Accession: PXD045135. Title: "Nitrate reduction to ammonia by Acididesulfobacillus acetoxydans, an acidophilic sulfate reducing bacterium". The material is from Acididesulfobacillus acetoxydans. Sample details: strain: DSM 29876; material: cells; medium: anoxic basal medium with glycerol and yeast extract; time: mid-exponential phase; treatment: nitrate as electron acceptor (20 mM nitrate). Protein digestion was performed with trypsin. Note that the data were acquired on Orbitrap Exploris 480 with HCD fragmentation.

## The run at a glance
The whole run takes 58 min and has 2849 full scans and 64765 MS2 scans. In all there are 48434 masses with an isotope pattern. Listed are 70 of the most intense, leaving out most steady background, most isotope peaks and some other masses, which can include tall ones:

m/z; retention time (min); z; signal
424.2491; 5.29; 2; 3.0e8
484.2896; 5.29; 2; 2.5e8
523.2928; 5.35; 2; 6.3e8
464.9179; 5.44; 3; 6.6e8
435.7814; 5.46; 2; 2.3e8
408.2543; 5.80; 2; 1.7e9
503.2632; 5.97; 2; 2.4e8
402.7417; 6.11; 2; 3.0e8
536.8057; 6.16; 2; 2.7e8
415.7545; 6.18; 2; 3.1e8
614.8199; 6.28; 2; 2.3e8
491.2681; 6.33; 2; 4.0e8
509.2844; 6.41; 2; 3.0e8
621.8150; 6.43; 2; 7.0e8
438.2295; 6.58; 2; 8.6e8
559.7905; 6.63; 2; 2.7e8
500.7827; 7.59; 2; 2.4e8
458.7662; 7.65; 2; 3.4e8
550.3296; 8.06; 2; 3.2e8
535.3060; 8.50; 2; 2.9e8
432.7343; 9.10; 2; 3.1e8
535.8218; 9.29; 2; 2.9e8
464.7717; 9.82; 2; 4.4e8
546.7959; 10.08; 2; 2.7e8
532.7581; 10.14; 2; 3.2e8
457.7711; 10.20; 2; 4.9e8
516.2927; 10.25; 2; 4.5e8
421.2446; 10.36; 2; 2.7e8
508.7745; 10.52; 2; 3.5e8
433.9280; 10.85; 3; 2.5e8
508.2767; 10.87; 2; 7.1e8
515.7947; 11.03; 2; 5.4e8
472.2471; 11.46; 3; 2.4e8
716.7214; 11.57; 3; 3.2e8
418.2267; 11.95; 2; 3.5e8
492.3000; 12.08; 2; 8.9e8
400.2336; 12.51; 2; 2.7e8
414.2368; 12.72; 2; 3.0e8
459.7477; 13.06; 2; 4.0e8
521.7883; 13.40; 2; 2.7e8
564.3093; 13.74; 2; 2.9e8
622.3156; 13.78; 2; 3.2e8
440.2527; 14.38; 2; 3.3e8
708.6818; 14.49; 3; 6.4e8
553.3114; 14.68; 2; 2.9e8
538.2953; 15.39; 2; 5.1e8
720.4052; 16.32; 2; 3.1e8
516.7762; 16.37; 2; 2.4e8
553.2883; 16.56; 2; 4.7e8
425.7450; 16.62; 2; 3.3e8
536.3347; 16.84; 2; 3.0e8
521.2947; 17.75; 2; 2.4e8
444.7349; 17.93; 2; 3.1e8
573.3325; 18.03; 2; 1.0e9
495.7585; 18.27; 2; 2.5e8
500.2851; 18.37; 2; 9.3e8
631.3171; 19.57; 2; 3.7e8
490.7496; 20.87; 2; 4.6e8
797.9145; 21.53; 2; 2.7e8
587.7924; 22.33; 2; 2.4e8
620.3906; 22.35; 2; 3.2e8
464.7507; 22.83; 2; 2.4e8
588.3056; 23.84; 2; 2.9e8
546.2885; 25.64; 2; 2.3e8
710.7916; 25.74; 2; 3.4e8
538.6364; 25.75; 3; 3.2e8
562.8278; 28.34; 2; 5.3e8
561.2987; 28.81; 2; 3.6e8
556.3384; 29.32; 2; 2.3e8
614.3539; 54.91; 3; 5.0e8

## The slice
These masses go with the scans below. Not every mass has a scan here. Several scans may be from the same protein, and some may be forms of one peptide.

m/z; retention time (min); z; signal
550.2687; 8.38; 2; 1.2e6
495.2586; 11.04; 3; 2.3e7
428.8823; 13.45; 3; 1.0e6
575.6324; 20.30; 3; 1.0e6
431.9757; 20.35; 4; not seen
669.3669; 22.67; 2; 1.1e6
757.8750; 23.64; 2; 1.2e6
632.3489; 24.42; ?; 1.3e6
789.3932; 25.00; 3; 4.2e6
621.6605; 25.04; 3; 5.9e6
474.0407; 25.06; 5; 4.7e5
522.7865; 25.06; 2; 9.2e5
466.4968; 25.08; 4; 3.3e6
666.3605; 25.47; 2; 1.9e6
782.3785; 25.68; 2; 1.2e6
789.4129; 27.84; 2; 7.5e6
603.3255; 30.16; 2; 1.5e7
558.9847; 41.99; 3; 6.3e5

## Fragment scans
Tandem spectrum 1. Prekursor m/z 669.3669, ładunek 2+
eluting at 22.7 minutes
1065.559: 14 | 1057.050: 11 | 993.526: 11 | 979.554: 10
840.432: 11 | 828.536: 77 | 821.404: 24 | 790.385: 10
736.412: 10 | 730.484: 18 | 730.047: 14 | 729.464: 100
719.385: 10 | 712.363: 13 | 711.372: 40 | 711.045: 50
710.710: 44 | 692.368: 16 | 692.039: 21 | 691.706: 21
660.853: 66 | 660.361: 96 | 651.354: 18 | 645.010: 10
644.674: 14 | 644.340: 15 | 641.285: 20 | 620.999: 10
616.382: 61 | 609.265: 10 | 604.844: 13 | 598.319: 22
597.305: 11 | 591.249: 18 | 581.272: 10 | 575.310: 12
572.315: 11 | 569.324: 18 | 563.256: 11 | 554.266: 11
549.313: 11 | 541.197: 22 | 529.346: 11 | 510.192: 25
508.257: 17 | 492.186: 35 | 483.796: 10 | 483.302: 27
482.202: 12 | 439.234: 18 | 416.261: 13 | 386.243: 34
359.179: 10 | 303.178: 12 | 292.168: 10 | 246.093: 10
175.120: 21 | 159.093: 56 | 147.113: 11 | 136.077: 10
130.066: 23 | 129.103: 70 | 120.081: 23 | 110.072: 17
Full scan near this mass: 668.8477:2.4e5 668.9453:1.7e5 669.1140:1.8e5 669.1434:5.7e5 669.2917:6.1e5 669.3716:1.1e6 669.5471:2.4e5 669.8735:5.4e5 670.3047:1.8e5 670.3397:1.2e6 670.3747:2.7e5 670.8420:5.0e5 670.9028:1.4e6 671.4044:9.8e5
Best hit: EAGN(deam)HVISILGAR
Certainty: confident, 98%
Also possible: n/a
Assigned peaks: 110.07 Imm-H; 175.12 y1; 303.18 y3; 416.26 y4; 482.20 a5; 483.30 y9^2; 492.19 b5-H2O; 510.19 b5; 529.35 y5; 569.32 y11^2; 581.27 a6; 591.25 b6-H2O; 604.84 y12^2; 609.27 b6; 616.38 y6; 660.36 parent-H2O^2; 660.85 parent-NH3^2; 729.46 y7; 828.54 y8

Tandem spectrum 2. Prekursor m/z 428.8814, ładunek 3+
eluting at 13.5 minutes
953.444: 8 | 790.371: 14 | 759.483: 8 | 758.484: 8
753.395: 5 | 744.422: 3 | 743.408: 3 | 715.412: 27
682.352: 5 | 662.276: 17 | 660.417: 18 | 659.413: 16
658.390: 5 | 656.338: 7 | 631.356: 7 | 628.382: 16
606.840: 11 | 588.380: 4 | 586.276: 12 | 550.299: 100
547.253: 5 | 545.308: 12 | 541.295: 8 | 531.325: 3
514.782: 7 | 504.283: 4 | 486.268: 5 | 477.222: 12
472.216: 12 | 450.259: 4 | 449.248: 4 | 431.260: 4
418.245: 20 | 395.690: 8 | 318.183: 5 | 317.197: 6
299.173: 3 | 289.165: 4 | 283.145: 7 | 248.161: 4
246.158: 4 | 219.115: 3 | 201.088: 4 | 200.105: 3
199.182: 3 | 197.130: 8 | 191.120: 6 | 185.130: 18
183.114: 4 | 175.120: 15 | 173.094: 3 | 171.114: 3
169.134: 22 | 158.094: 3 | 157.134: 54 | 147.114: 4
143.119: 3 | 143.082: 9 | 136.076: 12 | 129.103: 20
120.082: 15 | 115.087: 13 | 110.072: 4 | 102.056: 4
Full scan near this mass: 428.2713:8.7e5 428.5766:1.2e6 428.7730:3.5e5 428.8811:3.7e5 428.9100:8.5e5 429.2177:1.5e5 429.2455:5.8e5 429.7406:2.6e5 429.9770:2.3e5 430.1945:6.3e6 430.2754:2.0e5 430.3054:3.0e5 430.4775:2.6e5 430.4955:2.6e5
Best hit: LAFYKDEENR
Certainty: confident, 99%
Also possible: n/a
Assigned peaks: 102.06 Imm-E; 120.08 Imm-F; 136.08 Imm-Y; 157.13 a2; 158.09 y1-NH3; 175.12 y1; 185.13 b2; 289.17 y2; 395.69 y6^2; 477.22 y7^2; 547.25 y4; 586.28 y9^2; 662.28 y5; 790.37 y6; 953.44 y7
Probable second peptide in the scan: ALAERDPLTAAR (3+, m/z 428.58): 246.16 y2; 317.20 y3; 418.25 y4; 531.33 y5; 628.38 y6; 656.34 b6; 743.41 y7; 753.40 b7

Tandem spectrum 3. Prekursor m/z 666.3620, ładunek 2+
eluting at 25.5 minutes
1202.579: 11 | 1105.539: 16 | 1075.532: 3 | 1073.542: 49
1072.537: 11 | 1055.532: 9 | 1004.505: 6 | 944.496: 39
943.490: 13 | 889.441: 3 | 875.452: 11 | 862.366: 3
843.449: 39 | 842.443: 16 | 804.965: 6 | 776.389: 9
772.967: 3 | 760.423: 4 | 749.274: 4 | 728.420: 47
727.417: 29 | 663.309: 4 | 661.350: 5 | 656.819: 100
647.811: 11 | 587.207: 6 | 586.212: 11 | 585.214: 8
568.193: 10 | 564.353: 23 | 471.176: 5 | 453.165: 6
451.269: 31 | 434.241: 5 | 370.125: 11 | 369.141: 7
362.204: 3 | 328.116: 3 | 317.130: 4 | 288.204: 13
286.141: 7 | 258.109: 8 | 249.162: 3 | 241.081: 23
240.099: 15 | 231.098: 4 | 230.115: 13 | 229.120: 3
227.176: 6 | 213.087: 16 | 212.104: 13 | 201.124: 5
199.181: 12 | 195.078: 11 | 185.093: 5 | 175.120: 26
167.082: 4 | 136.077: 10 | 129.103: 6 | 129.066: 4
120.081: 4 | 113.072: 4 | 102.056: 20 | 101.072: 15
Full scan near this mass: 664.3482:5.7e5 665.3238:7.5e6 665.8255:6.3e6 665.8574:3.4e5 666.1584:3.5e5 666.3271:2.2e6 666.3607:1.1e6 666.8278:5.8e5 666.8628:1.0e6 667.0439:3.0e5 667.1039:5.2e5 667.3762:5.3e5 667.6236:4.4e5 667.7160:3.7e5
Best hit: LLTEDVEGLTGGK
Certainty: probable, 90%
Also possible: n/a
Assigned peaks: 102.06 Imm-E; 129.10 y1-H2O; 199.18 a2; 227.18 b2; 362.20 y4; 661.35 y7; 760.42 y8; 875.45 y9; 1004.51 y10; 1105.54 y11
Probable second peptide in the scan: QEETDYLYLR (2+, m/z 665.32): 175.12 y1; 258.11 b2; 288.20 y2; 451.27 y3; 564.35 y4; 727.42 y5; 842.44 y6; 943.49 y7; 1072.54 y8

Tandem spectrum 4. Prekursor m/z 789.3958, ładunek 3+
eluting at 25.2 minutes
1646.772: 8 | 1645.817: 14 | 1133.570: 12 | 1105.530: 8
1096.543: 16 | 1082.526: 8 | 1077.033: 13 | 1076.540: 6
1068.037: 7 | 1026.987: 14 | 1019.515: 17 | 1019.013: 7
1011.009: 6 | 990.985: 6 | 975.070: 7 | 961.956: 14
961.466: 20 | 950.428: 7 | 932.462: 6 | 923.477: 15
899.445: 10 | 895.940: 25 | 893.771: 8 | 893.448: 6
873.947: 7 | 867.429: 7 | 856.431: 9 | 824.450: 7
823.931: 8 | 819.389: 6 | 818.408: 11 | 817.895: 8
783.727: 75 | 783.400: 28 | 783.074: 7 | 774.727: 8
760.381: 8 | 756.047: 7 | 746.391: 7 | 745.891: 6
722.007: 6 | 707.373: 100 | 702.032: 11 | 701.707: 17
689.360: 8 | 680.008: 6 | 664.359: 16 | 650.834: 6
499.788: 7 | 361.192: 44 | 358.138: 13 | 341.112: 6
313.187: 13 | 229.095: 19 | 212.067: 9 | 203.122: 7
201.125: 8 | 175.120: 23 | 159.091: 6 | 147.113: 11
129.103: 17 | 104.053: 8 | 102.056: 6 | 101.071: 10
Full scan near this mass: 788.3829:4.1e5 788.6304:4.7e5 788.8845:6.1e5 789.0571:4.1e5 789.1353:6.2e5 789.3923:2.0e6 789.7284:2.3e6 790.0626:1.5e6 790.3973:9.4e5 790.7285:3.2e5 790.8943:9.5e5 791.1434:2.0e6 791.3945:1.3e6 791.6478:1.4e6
Best hit: MDEKSERIPLTVMDFNRER
Certainty: probable, 90%
Also possible: n/a
Assigned peaks: 102.06 Imm-E; 104.05 Imm-M; 175.12 y1; 361.19 y5^2; 650.83 b11^2; 664.36 y16^3; 689.36 y11^2; 707.37 y17^3; 745.89 y12^2; 746.39 y12^2+i; 783.40 parent-H2O^3; 783.73 parent-NH3^3; 819.39 y6-NH3; 823.93 y13^2; 923.48 y15-NH3^2; 950.43 y7-NH3; 1096.54 b18^2; 1645.82 b14

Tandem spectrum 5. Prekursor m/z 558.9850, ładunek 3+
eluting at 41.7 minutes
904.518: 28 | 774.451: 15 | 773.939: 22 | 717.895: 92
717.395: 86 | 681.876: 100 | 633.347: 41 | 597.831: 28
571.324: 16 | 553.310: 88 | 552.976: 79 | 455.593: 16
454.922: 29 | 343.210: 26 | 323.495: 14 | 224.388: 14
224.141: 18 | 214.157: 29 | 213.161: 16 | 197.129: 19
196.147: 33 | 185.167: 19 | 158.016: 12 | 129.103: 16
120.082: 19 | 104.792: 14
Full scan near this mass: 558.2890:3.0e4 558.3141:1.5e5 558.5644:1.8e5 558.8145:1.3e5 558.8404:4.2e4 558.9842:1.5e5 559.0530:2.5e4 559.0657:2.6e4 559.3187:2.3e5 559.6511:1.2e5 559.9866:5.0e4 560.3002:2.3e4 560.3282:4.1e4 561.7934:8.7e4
Best hit: QLAPAIVLFEVEAPR and a sodium ion in place of a proton (+21.982 Da), position not fixed by the fragments
Certainty: probable, 90%
Also possible: n/a
Assigned peaks: 120.08 Imm-F; 185.17 IV-CO internal; 213.16 IV internal; 214.16 a2; 224.14 b2-H2O; 343.21 y3; 454.92 y12^3; 552.98 parent-H2O^3; 553.31 parent-NH3^3; 571.32 y5; 597.83 y10^2; 633.35 y11^2; 681.88 y12^2; 717.40 y13^2; 717.90 y13^2+i; 773.94 y14^2

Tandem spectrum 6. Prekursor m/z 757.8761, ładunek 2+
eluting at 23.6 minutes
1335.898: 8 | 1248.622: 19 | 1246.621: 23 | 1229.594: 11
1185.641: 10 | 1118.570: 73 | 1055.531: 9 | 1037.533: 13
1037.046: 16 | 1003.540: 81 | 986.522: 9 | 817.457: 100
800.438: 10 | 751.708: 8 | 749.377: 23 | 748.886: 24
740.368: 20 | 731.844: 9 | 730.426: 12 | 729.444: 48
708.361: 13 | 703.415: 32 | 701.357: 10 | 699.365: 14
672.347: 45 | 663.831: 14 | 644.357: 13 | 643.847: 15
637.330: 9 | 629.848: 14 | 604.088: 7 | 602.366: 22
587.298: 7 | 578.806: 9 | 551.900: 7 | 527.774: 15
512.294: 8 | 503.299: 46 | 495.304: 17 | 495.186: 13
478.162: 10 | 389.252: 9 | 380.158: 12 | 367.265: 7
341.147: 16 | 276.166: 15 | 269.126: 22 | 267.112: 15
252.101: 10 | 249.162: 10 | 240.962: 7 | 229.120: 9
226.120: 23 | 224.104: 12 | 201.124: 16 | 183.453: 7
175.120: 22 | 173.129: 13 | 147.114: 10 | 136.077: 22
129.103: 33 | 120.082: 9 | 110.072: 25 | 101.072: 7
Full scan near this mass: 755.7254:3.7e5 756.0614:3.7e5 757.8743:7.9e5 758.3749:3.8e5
Best hit: NGPQDWNTVNLTR
Certainty: confident, 99%
Also possible: n/a
Assigned peaks: 101.07 Imm-Q; 173.13 TV-CO internal; 175.12 y1; 201.12 TV internal; 226.12 PQ internal; 252.10 b3-NH3; 269.13 b3; 276.17 y2; 341.15 PQD internal; 380.16 b4-NH3; 389.25 y3; 495.19 b5-NH3; 503.30 y4; 602.37 y5; 663.83 y11-NH3^2; 672.35 y11^2; 703.42 y6; 800.44 y7-NH3; 817.46 y7; 986.52 y8-NH3; 1003.54 y8; 1118.57 y9; 1229.59 y10-NH3; 1246.62 y10

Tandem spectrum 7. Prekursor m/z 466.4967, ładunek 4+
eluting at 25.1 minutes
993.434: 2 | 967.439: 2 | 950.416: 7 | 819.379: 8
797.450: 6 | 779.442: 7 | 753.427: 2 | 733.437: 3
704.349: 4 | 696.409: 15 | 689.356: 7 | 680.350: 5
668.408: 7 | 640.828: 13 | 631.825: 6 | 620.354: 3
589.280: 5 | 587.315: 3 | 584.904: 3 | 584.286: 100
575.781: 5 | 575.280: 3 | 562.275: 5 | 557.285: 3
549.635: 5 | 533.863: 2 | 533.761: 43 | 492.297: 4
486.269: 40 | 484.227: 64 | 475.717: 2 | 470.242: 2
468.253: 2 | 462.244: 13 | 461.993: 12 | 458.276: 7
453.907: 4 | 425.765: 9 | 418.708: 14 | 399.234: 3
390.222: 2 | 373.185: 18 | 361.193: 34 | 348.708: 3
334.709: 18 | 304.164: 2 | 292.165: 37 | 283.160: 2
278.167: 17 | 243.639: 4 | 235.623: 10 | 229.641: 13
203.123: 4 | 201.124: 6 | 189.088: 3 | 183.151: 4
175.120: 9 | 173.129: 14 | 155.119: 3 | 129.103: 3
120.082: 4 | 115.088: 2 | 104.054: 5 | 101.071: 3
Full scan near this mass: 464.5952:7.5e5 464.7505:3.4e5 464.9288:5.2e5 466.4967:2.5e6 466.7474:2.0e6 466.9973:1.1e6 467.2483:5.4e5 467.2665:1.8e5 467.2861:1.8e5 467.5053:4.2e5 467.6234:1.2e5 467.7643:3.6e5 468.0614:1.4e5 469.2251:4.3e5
Relative to scan 4, this peptide measures about 503.21 Da lighter. Shared peaks include that scan's y1, y5^2 and y11^2. Moved by the same mass, divided by the ion's charge: scan 4's b11^2 to 399.23 (b7^2 here).
Best hit: SERIPLTVMDFNRER
Certainty: confident, 99%
Also possible: n/a
Assigned peaks: 104.05 Imm-M; 120.08 Imm-F; 173.13 TV-CO internal; 175.12 y1; 189.09 a2; 201.12 TV internal; 243.64 b4^2; 283.16 b5-H2O^2; 292.17 b5^2; 304.16 y2; 348.71 b6^2; 361.19 y5^2; 373.19 b3; 390.22 b7-H2O^2; 399.23 b7^2; 418.71 y6^2; 458.28 a4; 461.99 parent-H2O^4; 462.24 parent-NH3^4; 468.25 b4-H2O; 475.72 y7-NH3^2; 484.23 y7^2; 486.27 b4; 533.76 y8^2; 549.64 y13^3; 557.29 y4-NH3; 575.28 y9-H2O^2; 575.78 y9-H2O^2+i; 584.29 y9^2; 631.83 y10-H2O^2; 640.83 y10^2; 668.41 a6; 680.35 y11-H2O^2; 689.36 y11^2; 696.41 b6; 704.35 y5-NH3; 779.44 b7-H2O; 797.45 b7; 819.38 y6-NH3; 950.42 y7-NH3; 967.44 y7

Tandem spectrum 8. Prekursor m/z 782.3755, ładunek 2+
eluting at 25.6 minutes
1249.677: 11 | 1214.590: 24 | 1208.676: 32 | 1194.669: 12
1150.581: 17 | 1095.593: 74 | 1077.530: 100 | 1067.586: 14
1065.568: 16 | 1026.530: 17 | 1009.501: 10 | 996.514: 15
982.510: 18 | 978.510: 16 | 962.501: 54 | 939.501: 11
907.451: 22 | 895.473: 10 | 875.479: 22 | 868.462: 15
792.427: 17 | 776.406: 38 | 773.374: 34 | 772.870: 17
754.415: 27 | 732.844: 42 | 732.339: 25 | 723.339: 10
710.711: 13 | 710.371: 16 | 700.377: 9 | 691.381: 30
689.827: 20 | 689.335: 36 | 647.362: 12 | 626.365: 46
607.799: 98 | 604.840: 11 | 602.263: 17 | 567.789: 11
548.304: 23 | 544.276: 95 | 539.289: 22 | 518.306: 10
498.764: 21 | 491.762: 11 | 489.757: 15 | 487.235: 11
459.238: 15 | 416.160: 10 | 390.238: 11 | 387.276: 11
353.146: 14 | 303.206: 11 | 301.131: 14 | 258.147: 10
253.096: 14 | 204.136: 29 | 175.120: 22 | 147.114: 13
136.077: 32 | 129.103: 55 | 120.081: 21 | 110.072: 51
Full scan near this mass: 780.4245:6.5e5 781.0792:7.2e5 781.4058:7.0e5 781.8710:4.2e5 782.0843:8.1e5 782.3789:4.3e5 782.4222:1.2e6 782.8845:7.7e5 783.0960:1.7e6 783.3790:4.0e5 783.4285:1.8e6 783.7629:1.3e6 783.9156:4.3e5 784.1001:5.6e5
Best hit: VSYHDSVEEMLVR
Certainty: probable, 90%
Also possible: n/a
Assigned peaks: 110.07 Imm-H; 136.08 Imm-Y; 175.12 y1; 387.28 y3; 416.16 YHD internal; 459.24 a4; 487.24 b4; 518.31 y4; 602.26 b5; 607.80 y10^2; 647.36 y5; 689.34 y11^2; 732.84 y12^2; 773.37 parent-H2O^2; 776.41 y6; 875.48 y7; 962.50 y8; 1077.53 y9; 1214.59 y10
Probable second peptide in the scan: RVEIQPGDTVIISANPIPGNEK (3+, m/z 783.10): 147.11 y1; 544.28 y5; 626.37 b5; 754.42 y7; 868.46 y8; 895.47 b8; 939.50 y9; 996.51 b9; 1026.53 y10; 1095.59 b10; 1208.68 b11

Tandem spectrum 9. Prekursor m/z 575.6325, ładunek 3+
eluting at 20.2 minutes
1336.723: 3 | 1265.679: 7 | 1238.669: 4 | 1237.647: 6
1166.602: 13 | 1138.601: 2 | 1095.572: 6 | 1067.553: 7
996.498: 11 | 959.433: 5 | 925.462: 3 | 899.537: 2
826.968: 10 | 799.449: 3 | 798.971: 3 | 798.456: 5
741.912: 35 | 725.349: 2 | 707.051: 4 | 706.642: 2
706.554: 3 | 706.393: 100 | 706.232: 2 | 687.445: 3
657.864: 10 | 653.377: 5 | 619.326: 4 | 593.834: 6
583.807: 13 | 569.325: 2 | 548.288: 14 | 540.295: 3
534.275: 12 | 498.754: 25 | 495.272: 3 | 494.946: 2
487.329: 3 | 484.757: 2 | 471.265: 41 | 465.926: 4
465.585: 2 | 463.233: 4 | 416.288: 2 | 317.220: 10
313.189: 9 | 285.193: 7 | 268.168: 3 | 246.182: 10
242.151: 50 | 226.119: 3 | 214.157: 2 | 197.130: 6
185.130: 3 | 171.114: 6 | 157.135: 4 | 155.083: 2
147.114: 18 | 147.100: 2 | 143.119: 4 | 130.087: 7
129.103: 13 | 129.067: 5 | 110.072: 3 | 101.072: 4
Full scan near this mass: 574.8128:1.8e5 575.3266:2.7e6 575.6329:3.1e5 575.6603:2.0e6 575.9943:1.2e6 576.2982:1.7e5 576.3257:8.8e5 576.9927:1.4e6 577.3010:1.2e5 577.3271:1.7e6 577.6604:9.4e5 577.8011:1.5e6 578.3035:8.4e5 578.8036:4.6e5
Best hit: GYHSTGLDQILAQGHK
Certainty: probable, 90%
Also possible: n/a
Assigned peaks: 101.07 Imm-Q; 110.07 Imm-H; 129.10 y1-H2O; 130.09 y1-NH3; 147.11 y1; 540.30 y5; 653.38 y6; 959.43 b9
Probable second peptide in the scan: AGLAPQMRPDTVAVAVK (3+, m/z 575.33): 129.07 b2; 242.15 b3; 246.18 y2; 313.19 b4; 317.22 y3; 416.29 y4; 687.45 y7

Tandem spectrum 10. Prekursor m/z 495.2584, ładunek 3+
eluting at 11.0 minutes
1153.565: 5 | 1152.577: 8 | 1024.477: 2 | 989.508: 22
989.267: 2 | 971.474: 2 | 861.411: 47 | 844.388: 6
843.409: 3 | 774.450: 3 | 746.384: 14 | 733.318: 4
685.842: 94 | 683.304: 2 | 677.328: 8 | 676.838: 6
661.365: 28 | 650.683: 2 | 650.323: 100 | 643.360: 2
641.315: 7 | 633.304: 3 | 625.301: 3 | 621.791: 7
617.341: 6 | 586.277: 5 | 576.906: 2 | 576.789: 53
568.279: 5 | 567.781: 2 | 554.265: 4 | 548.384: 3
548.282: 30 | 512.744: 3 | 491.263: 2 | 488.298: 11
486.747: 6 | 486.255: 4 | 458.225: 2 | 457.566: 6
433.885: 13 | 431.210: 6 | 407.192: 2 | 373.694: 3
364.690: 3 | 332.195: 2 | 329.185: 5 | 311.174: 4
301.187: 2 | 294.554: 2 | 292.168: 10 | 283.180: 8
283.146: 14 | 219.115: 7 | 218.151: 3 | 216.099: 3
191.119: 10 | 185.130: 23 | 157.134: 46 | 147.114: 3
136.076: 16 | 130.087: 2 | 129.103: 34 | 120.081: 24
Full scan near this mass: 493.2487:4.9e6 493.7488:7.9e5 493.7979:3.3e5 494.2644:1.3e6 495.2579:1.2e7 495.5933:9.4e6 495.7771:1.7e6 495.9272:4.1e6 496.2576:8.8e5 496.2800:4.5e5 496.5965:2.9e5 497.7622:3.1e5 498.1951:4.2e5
Against scan 2, this peptide measures about 199.13 Da heavier. The peaks in common include that scan's b2. Moved by the same mass: that scan's y2 to 488.30 (y4 here), y4 to 746.38 (y6 here), y5 to 861.41 (y7 here), y6 to 989.51 (y8 here), y7 to 1152.58 (y9 here).
Best hit: LAFYKDEENRAK
Certainty: confident, 99%
Also possible: n/a
Assigned peaks: 120.08 Imm-F; 129.10 y1-H2O; 130.09 y1-NH3; 136.08 Imm-Y; 147.11 y1; 157.13 a2; 185.13 b2; 191.12 AF-CO internal; 218.15 y2; 219.12 AF internal; 292.17 YK internal; 332.20 b3; 364.69 y6-H2O^2; 373.69 y6^2; 407.19 YKD internal; 431.21 y7^2; 433.89 y10^3; 457.57 y11^3; 486.26 y8-H2O^2; 486.75 y8-NH3^2; 488.30 y4; 554.27 FYKD internal; 567.78 y9-H2O^2; 568.28 y9-NH3^2; 576.79 y9^2; 617.34 y5; 625.30 b10-NH3^2; 641.32 y10-H2O^2; 650.32 y10^2; 676.84 y11-H2O^2; 677.33 y11-NH3^2; 685.84 y11^2; 746.38 y6; 844.39 y7-NH3; 861.41 y7; 989.51 y8; 1152.58 y9
Probable second peptide in the scan: GGTILGTTNR (2+, m/z 495.28): 216.10 b3; 329.19 b4; 491.26 y4; 548.28 y5; 661.37 y6; 774.45 y7

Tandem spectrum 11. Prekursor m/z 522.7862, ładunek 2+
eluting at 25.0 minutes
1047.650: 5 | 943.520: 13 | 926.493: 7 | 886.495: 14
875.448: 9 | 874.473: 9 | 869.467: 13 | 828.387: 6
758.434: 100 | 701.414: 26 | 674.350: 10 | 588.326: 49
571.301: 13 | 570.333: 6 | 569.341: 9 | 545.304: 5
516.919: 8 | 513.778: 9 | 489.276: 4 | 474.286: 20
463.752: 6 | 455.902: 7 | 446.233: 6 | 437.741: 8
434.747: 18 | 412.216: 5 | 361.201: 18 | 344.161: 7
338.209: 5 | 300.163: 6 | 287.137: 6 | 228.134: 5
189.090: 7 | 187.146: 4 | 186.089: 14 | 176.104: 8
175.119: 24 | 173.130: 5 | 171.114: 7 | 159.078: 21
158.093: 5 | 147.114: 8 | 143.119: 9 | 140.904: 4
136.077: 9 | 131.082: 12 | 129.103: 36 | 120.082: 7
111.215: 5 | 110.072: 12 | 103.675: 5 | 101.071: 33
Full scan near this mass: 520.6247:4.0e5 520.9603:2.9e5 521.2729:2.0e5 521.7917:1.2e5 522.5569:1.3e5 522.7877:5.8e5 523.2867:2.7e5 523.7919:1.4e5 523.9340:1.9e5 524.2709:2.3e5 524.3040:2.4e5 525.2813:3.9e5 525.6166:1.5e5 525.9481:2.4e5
Best hit: TGQGLNLWR
Certainty: confident, 99%
Also possible: n/a
Assigned peaks: 101.07 Imm-Q; 131.08 a2; 143.12 GL-CO internal; 158.09 y1-NH3; 159.08 b2; 171.11 GL internal; 175.12 y1; 186.09 GQ internal; 228.13 LN internal; 287.14 b3; 344.16 b4; 361.20 y2; 463.75 y8-NH3^2; 474.29 y3; 513.78 parent-H2O^2; 571.30 y4-NH3; 588.33 y4; 701.41 y5; 758.43 y6; 869.47 y7-NH3; 886.50 y7; 926.49 y8-NH3; 943.52 y8

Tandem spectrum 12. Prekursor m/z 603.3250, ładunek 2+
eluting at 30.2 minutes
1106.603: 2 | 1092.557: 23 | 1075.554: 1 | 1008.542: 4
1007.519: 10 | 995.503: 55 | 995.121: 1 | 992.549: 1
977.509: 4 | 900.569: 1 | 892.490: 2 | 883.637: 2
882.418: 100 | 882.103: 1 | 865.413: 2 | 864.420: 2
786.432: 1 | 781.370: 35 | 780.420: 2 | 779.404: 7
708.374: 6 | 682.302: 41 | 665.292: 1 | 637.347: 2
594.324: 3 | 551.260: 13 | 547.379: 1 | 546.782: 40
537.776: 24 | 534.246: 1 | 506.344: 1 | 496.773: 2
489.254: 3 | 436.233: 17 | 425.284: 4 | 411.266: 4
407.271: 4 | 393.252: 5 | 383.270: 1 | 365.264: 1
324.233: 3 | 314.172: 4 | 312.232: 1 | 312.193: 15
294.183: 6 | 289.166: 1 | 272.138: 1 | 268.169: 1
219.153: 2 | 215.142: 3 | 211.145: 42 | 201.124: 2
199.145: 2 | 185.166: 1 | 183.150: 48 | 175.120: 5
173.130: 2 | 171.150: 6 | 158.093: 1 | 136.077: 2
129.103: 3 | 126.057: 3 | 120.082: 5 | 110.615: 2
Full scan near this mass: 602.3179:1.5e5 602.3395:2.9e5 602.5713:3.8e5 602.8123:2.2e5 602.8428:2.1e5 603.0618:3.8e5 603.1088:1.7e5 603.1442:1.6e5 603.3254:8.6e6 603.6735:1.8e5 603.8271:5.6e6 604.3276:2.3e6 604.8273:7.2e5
Best hit: IPLTVMDFNR
Certainty: confident, 99%
Also possible: n/a
Assigned peaks: 120.08 Imm-F; 158.09 y1-NH3; 173.13 TV-CO internal; 175.12 y1; 183.15 a2; 201.12 TV internal; 211.15 b2; 215.14 LT internal; 272.14 y2-NH3; 289.17 y2; 294.18 PLT-H2O internal; 312.19 PLT internal; 324.23 b3; 407.27 b4-H2O; 436.23 y3; 489.25 y8-H2O^2; 537.78 y9-H2O^2; 546.78 y9^2; 551.26 y4; 594.32 parent-H2O^2; 682.30 y5; 781.37 y6; 882.42 y7; 995.50 y8; 1092.56 y9
Probable second peptide in the scan: VVDLAAYVAER (2+, m/z 603.33): 199.15 b2; 314.17 b3; 708.37 y6; 779.40 y7; 892.49 y8; 1007.52 y9

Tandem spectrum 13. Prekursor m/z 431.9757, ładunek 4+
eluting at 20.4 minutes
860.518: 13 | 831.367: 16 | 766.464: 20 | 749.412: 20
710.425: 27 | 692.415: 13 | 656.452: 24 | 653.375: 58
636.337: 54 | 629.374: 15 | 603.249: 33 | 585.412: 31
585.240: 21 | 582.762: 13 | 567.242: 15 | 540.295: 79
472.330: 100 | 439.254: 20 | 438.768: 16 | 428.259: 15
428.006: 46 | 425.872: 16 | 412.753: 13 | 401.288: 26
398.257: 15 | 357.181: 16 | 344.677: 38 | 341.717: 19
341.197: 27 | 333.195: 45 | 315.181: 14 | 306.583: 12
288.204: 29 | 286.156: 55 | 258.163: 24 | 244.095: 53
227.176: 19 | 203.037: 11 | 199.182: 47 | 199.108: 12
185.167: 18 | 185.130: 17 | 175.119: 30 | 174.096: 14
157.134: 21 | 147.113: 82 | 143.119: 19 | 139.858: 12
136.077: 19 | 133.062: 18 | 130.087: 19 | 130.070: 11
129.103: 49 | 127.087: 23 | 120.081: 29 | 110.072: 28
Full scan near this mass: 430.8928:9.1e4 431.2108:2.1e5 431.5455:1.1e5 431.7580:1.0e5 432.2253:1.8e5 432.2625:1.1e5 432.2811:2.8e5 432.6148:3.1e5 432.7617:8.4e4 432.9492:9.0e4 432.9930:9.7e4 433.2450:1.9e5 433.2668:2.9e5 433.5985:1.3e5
The same neutral mass as scan 9, in a different charge state and at about the same time. Recurring here: scan 9's y1, y5 and y6.
Best hit: GYHSTGLDQILAQGHK
Certainty: probable, 90%
Also possible: n/a
Assigned peaks: 110.07 Imm-H; 129.10 y1-H2O; 130.09 y1-NH3; 136.08 Imm-Y; 147.11 y1; 341.20 y3; 357.18 LDQ internal; 439.25 y8-NH3^2; 540.30 y5; 585.24 b6-H2O; 603.25 b6; 636.34 y6-NH3; 653.38 y6; 766.46 y7; 831.37 b8
Probable second peptide in the scan: GKKVPEALAILR (3+, m/z 432.28): 175.12 y1; 288.20 y2; 401.29 y3; 472.33 y4; 585.41 y5; 656.45 y6; 710.43 b7

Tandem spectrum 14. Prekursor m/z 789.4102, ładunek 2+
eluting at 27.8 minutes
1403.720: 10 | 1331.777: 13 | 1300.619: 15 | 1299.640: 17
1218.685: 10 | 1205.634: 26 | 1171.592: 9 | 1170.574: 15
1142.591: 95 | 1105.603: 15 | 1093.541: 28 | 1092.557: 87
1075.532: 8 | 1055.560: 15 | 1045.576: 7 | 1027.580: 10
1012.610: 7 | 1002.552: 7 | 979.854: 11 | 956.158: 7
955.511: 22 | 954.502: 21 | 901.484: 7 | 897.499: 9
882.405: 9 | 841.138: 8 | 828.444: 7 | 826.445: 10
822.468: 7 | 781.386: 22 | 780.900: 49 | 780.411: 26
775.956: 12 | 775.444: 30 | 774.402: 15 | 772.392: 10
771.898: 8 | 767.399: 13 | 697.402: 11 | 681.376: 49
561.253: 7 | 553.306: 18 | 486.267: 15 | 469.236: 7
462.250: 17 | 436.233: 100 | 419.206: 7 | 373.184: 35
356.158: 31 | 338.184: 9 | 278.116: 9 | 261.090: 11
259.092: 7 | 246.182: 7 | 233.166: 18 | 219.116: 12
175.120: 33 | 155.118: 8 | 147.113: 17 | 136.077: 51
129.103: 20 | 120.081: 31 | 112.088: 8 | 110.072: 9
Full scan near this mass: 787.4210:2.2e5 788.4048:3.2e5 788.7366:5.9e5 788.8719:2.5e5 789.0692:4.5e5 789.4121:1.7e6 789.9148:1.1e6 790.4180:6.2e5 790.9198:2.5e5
Against scan 7, this peptide measures about 285.15 Da lighter. Shared peaks include that scan's b3, b4 and y1.
Best hit: SERIPLTVMDFNR
Certainty: confident, 99%
Also possible: n/a
Assigned peaks: 112.09 Imm-R-NH3; 120.08 Imm-F; 175.12 y1; 356.16 b3-NH3; 373.18 b3; 419.21 y3-NH3; 436.23 y3; 469.24 b4-NH3; 486.27 b4; 681.38 y11^2; 780.41 parent-H2O^2; 780.90 parent-NH3^2; 1027.58 b9; 1075.53 y9-NH3; 1092.56 y9; 1142.59 b10; 1205.63 y10; 1403.72 b12

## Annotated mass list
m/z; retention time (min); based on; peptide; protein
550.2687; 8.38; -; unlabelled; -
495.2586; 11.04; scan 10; LAFYKDEENRAK; Cytochrome-c3 hydrogenase, gamma subunit (A0A8S0WPS0)
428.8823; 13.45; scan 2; LAFYKDEENR; Cytochrome-c3 hydrogenase, gamma subunit (A0A8S0WPS0)
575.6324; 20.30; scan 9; GYHSTGLDQILAQGHK; Cytochrome-c3 hydrogenase, gamma subunit (A0A8S0WPS0)
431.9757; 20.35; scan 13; GYHSTGLDQILAQGHK; Cytochrome-c3 hydrogenase, gamma subunit (A0A8S0WPS0)
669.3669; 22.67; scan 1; EAGN(deam)HVISILGAR; Cytochrome-c3 hydrogenase, gamma subunit (A0A8S0WPS0)
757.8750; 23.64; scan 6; NGPQDWNTVNLTR; Carbon monoxide dehydrogenase (A0A8S0WVD8)
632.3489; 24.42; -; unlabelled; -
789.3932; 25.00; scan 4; MDEKSERIPLTVMDFNRER; Cytochrome-c3 hydrogenase, gamma subunit (A0A8S0WPS0)
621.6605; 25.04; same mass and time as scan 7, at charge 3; SERIPLTVMDFNRER; Cytochrome-c3 hydrogenase, gamma subunit (A0A8S0WPS0)
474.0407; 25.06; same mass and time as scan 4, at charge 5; MDEKSERIPLTVMDFNRER; Cytochrome-c3 hydrogenase, gamma subunit (A0A8S0WPS0)
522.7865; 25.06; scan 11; TGQGLNLWR; Competence protein A (A0A8S0W3E8)
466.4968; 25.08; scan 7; SERIPLTVMDFNRER; Cytochrome-c3 hydrogenase, gamma subunit (A0A8S0WPS0)
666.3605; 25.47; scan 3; LLTEDVEGLTGGK; Carbon monoxide dehydrogenase (A0A8S0WVD8)
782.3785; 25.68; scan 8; VSYHDSVEEMLVR; Carbon monoxide dehydrogenase (A0A8S0WVD8)
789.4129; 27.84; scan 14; SERIPLTVMDFNR; Cytochrome-c3 hydrogenase, gamma subunit (A0A8S0WPS0)
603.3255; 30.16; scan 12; IPLTVMDFNR; Cytochrome-c3 hydrogenase, gamma subunit (A0A8S0WPS0)
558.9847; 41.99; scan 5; QLAPAIVLFEVEAPR, carrying a sodium ion in place of a proton (+21.982 Da) at an undetermined site; Cytochrome-c3 hydrogenase, gamma subunit (A0A8S0WPS0)

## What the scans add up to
- Scans 1, 2, 4, 5, 7, 9, 10, 12, 13 and 14: 9 peptides of Cytochrome-c3 hydrogenase, gamma subunit (DEACI_2508, A0A8S0WPS0). These scans cover residues 11-25, 40-58, 124-136, 167-182 and 259-270 of its 281 residues.
- Scans 3, 6 and 8: 3 peptides of Carbon monoxide dehydrogenase (DEACI_0147, A0A8S0WVD8). These scans cover residues 13-25, 461-473 and 597-609 of its 637 residues.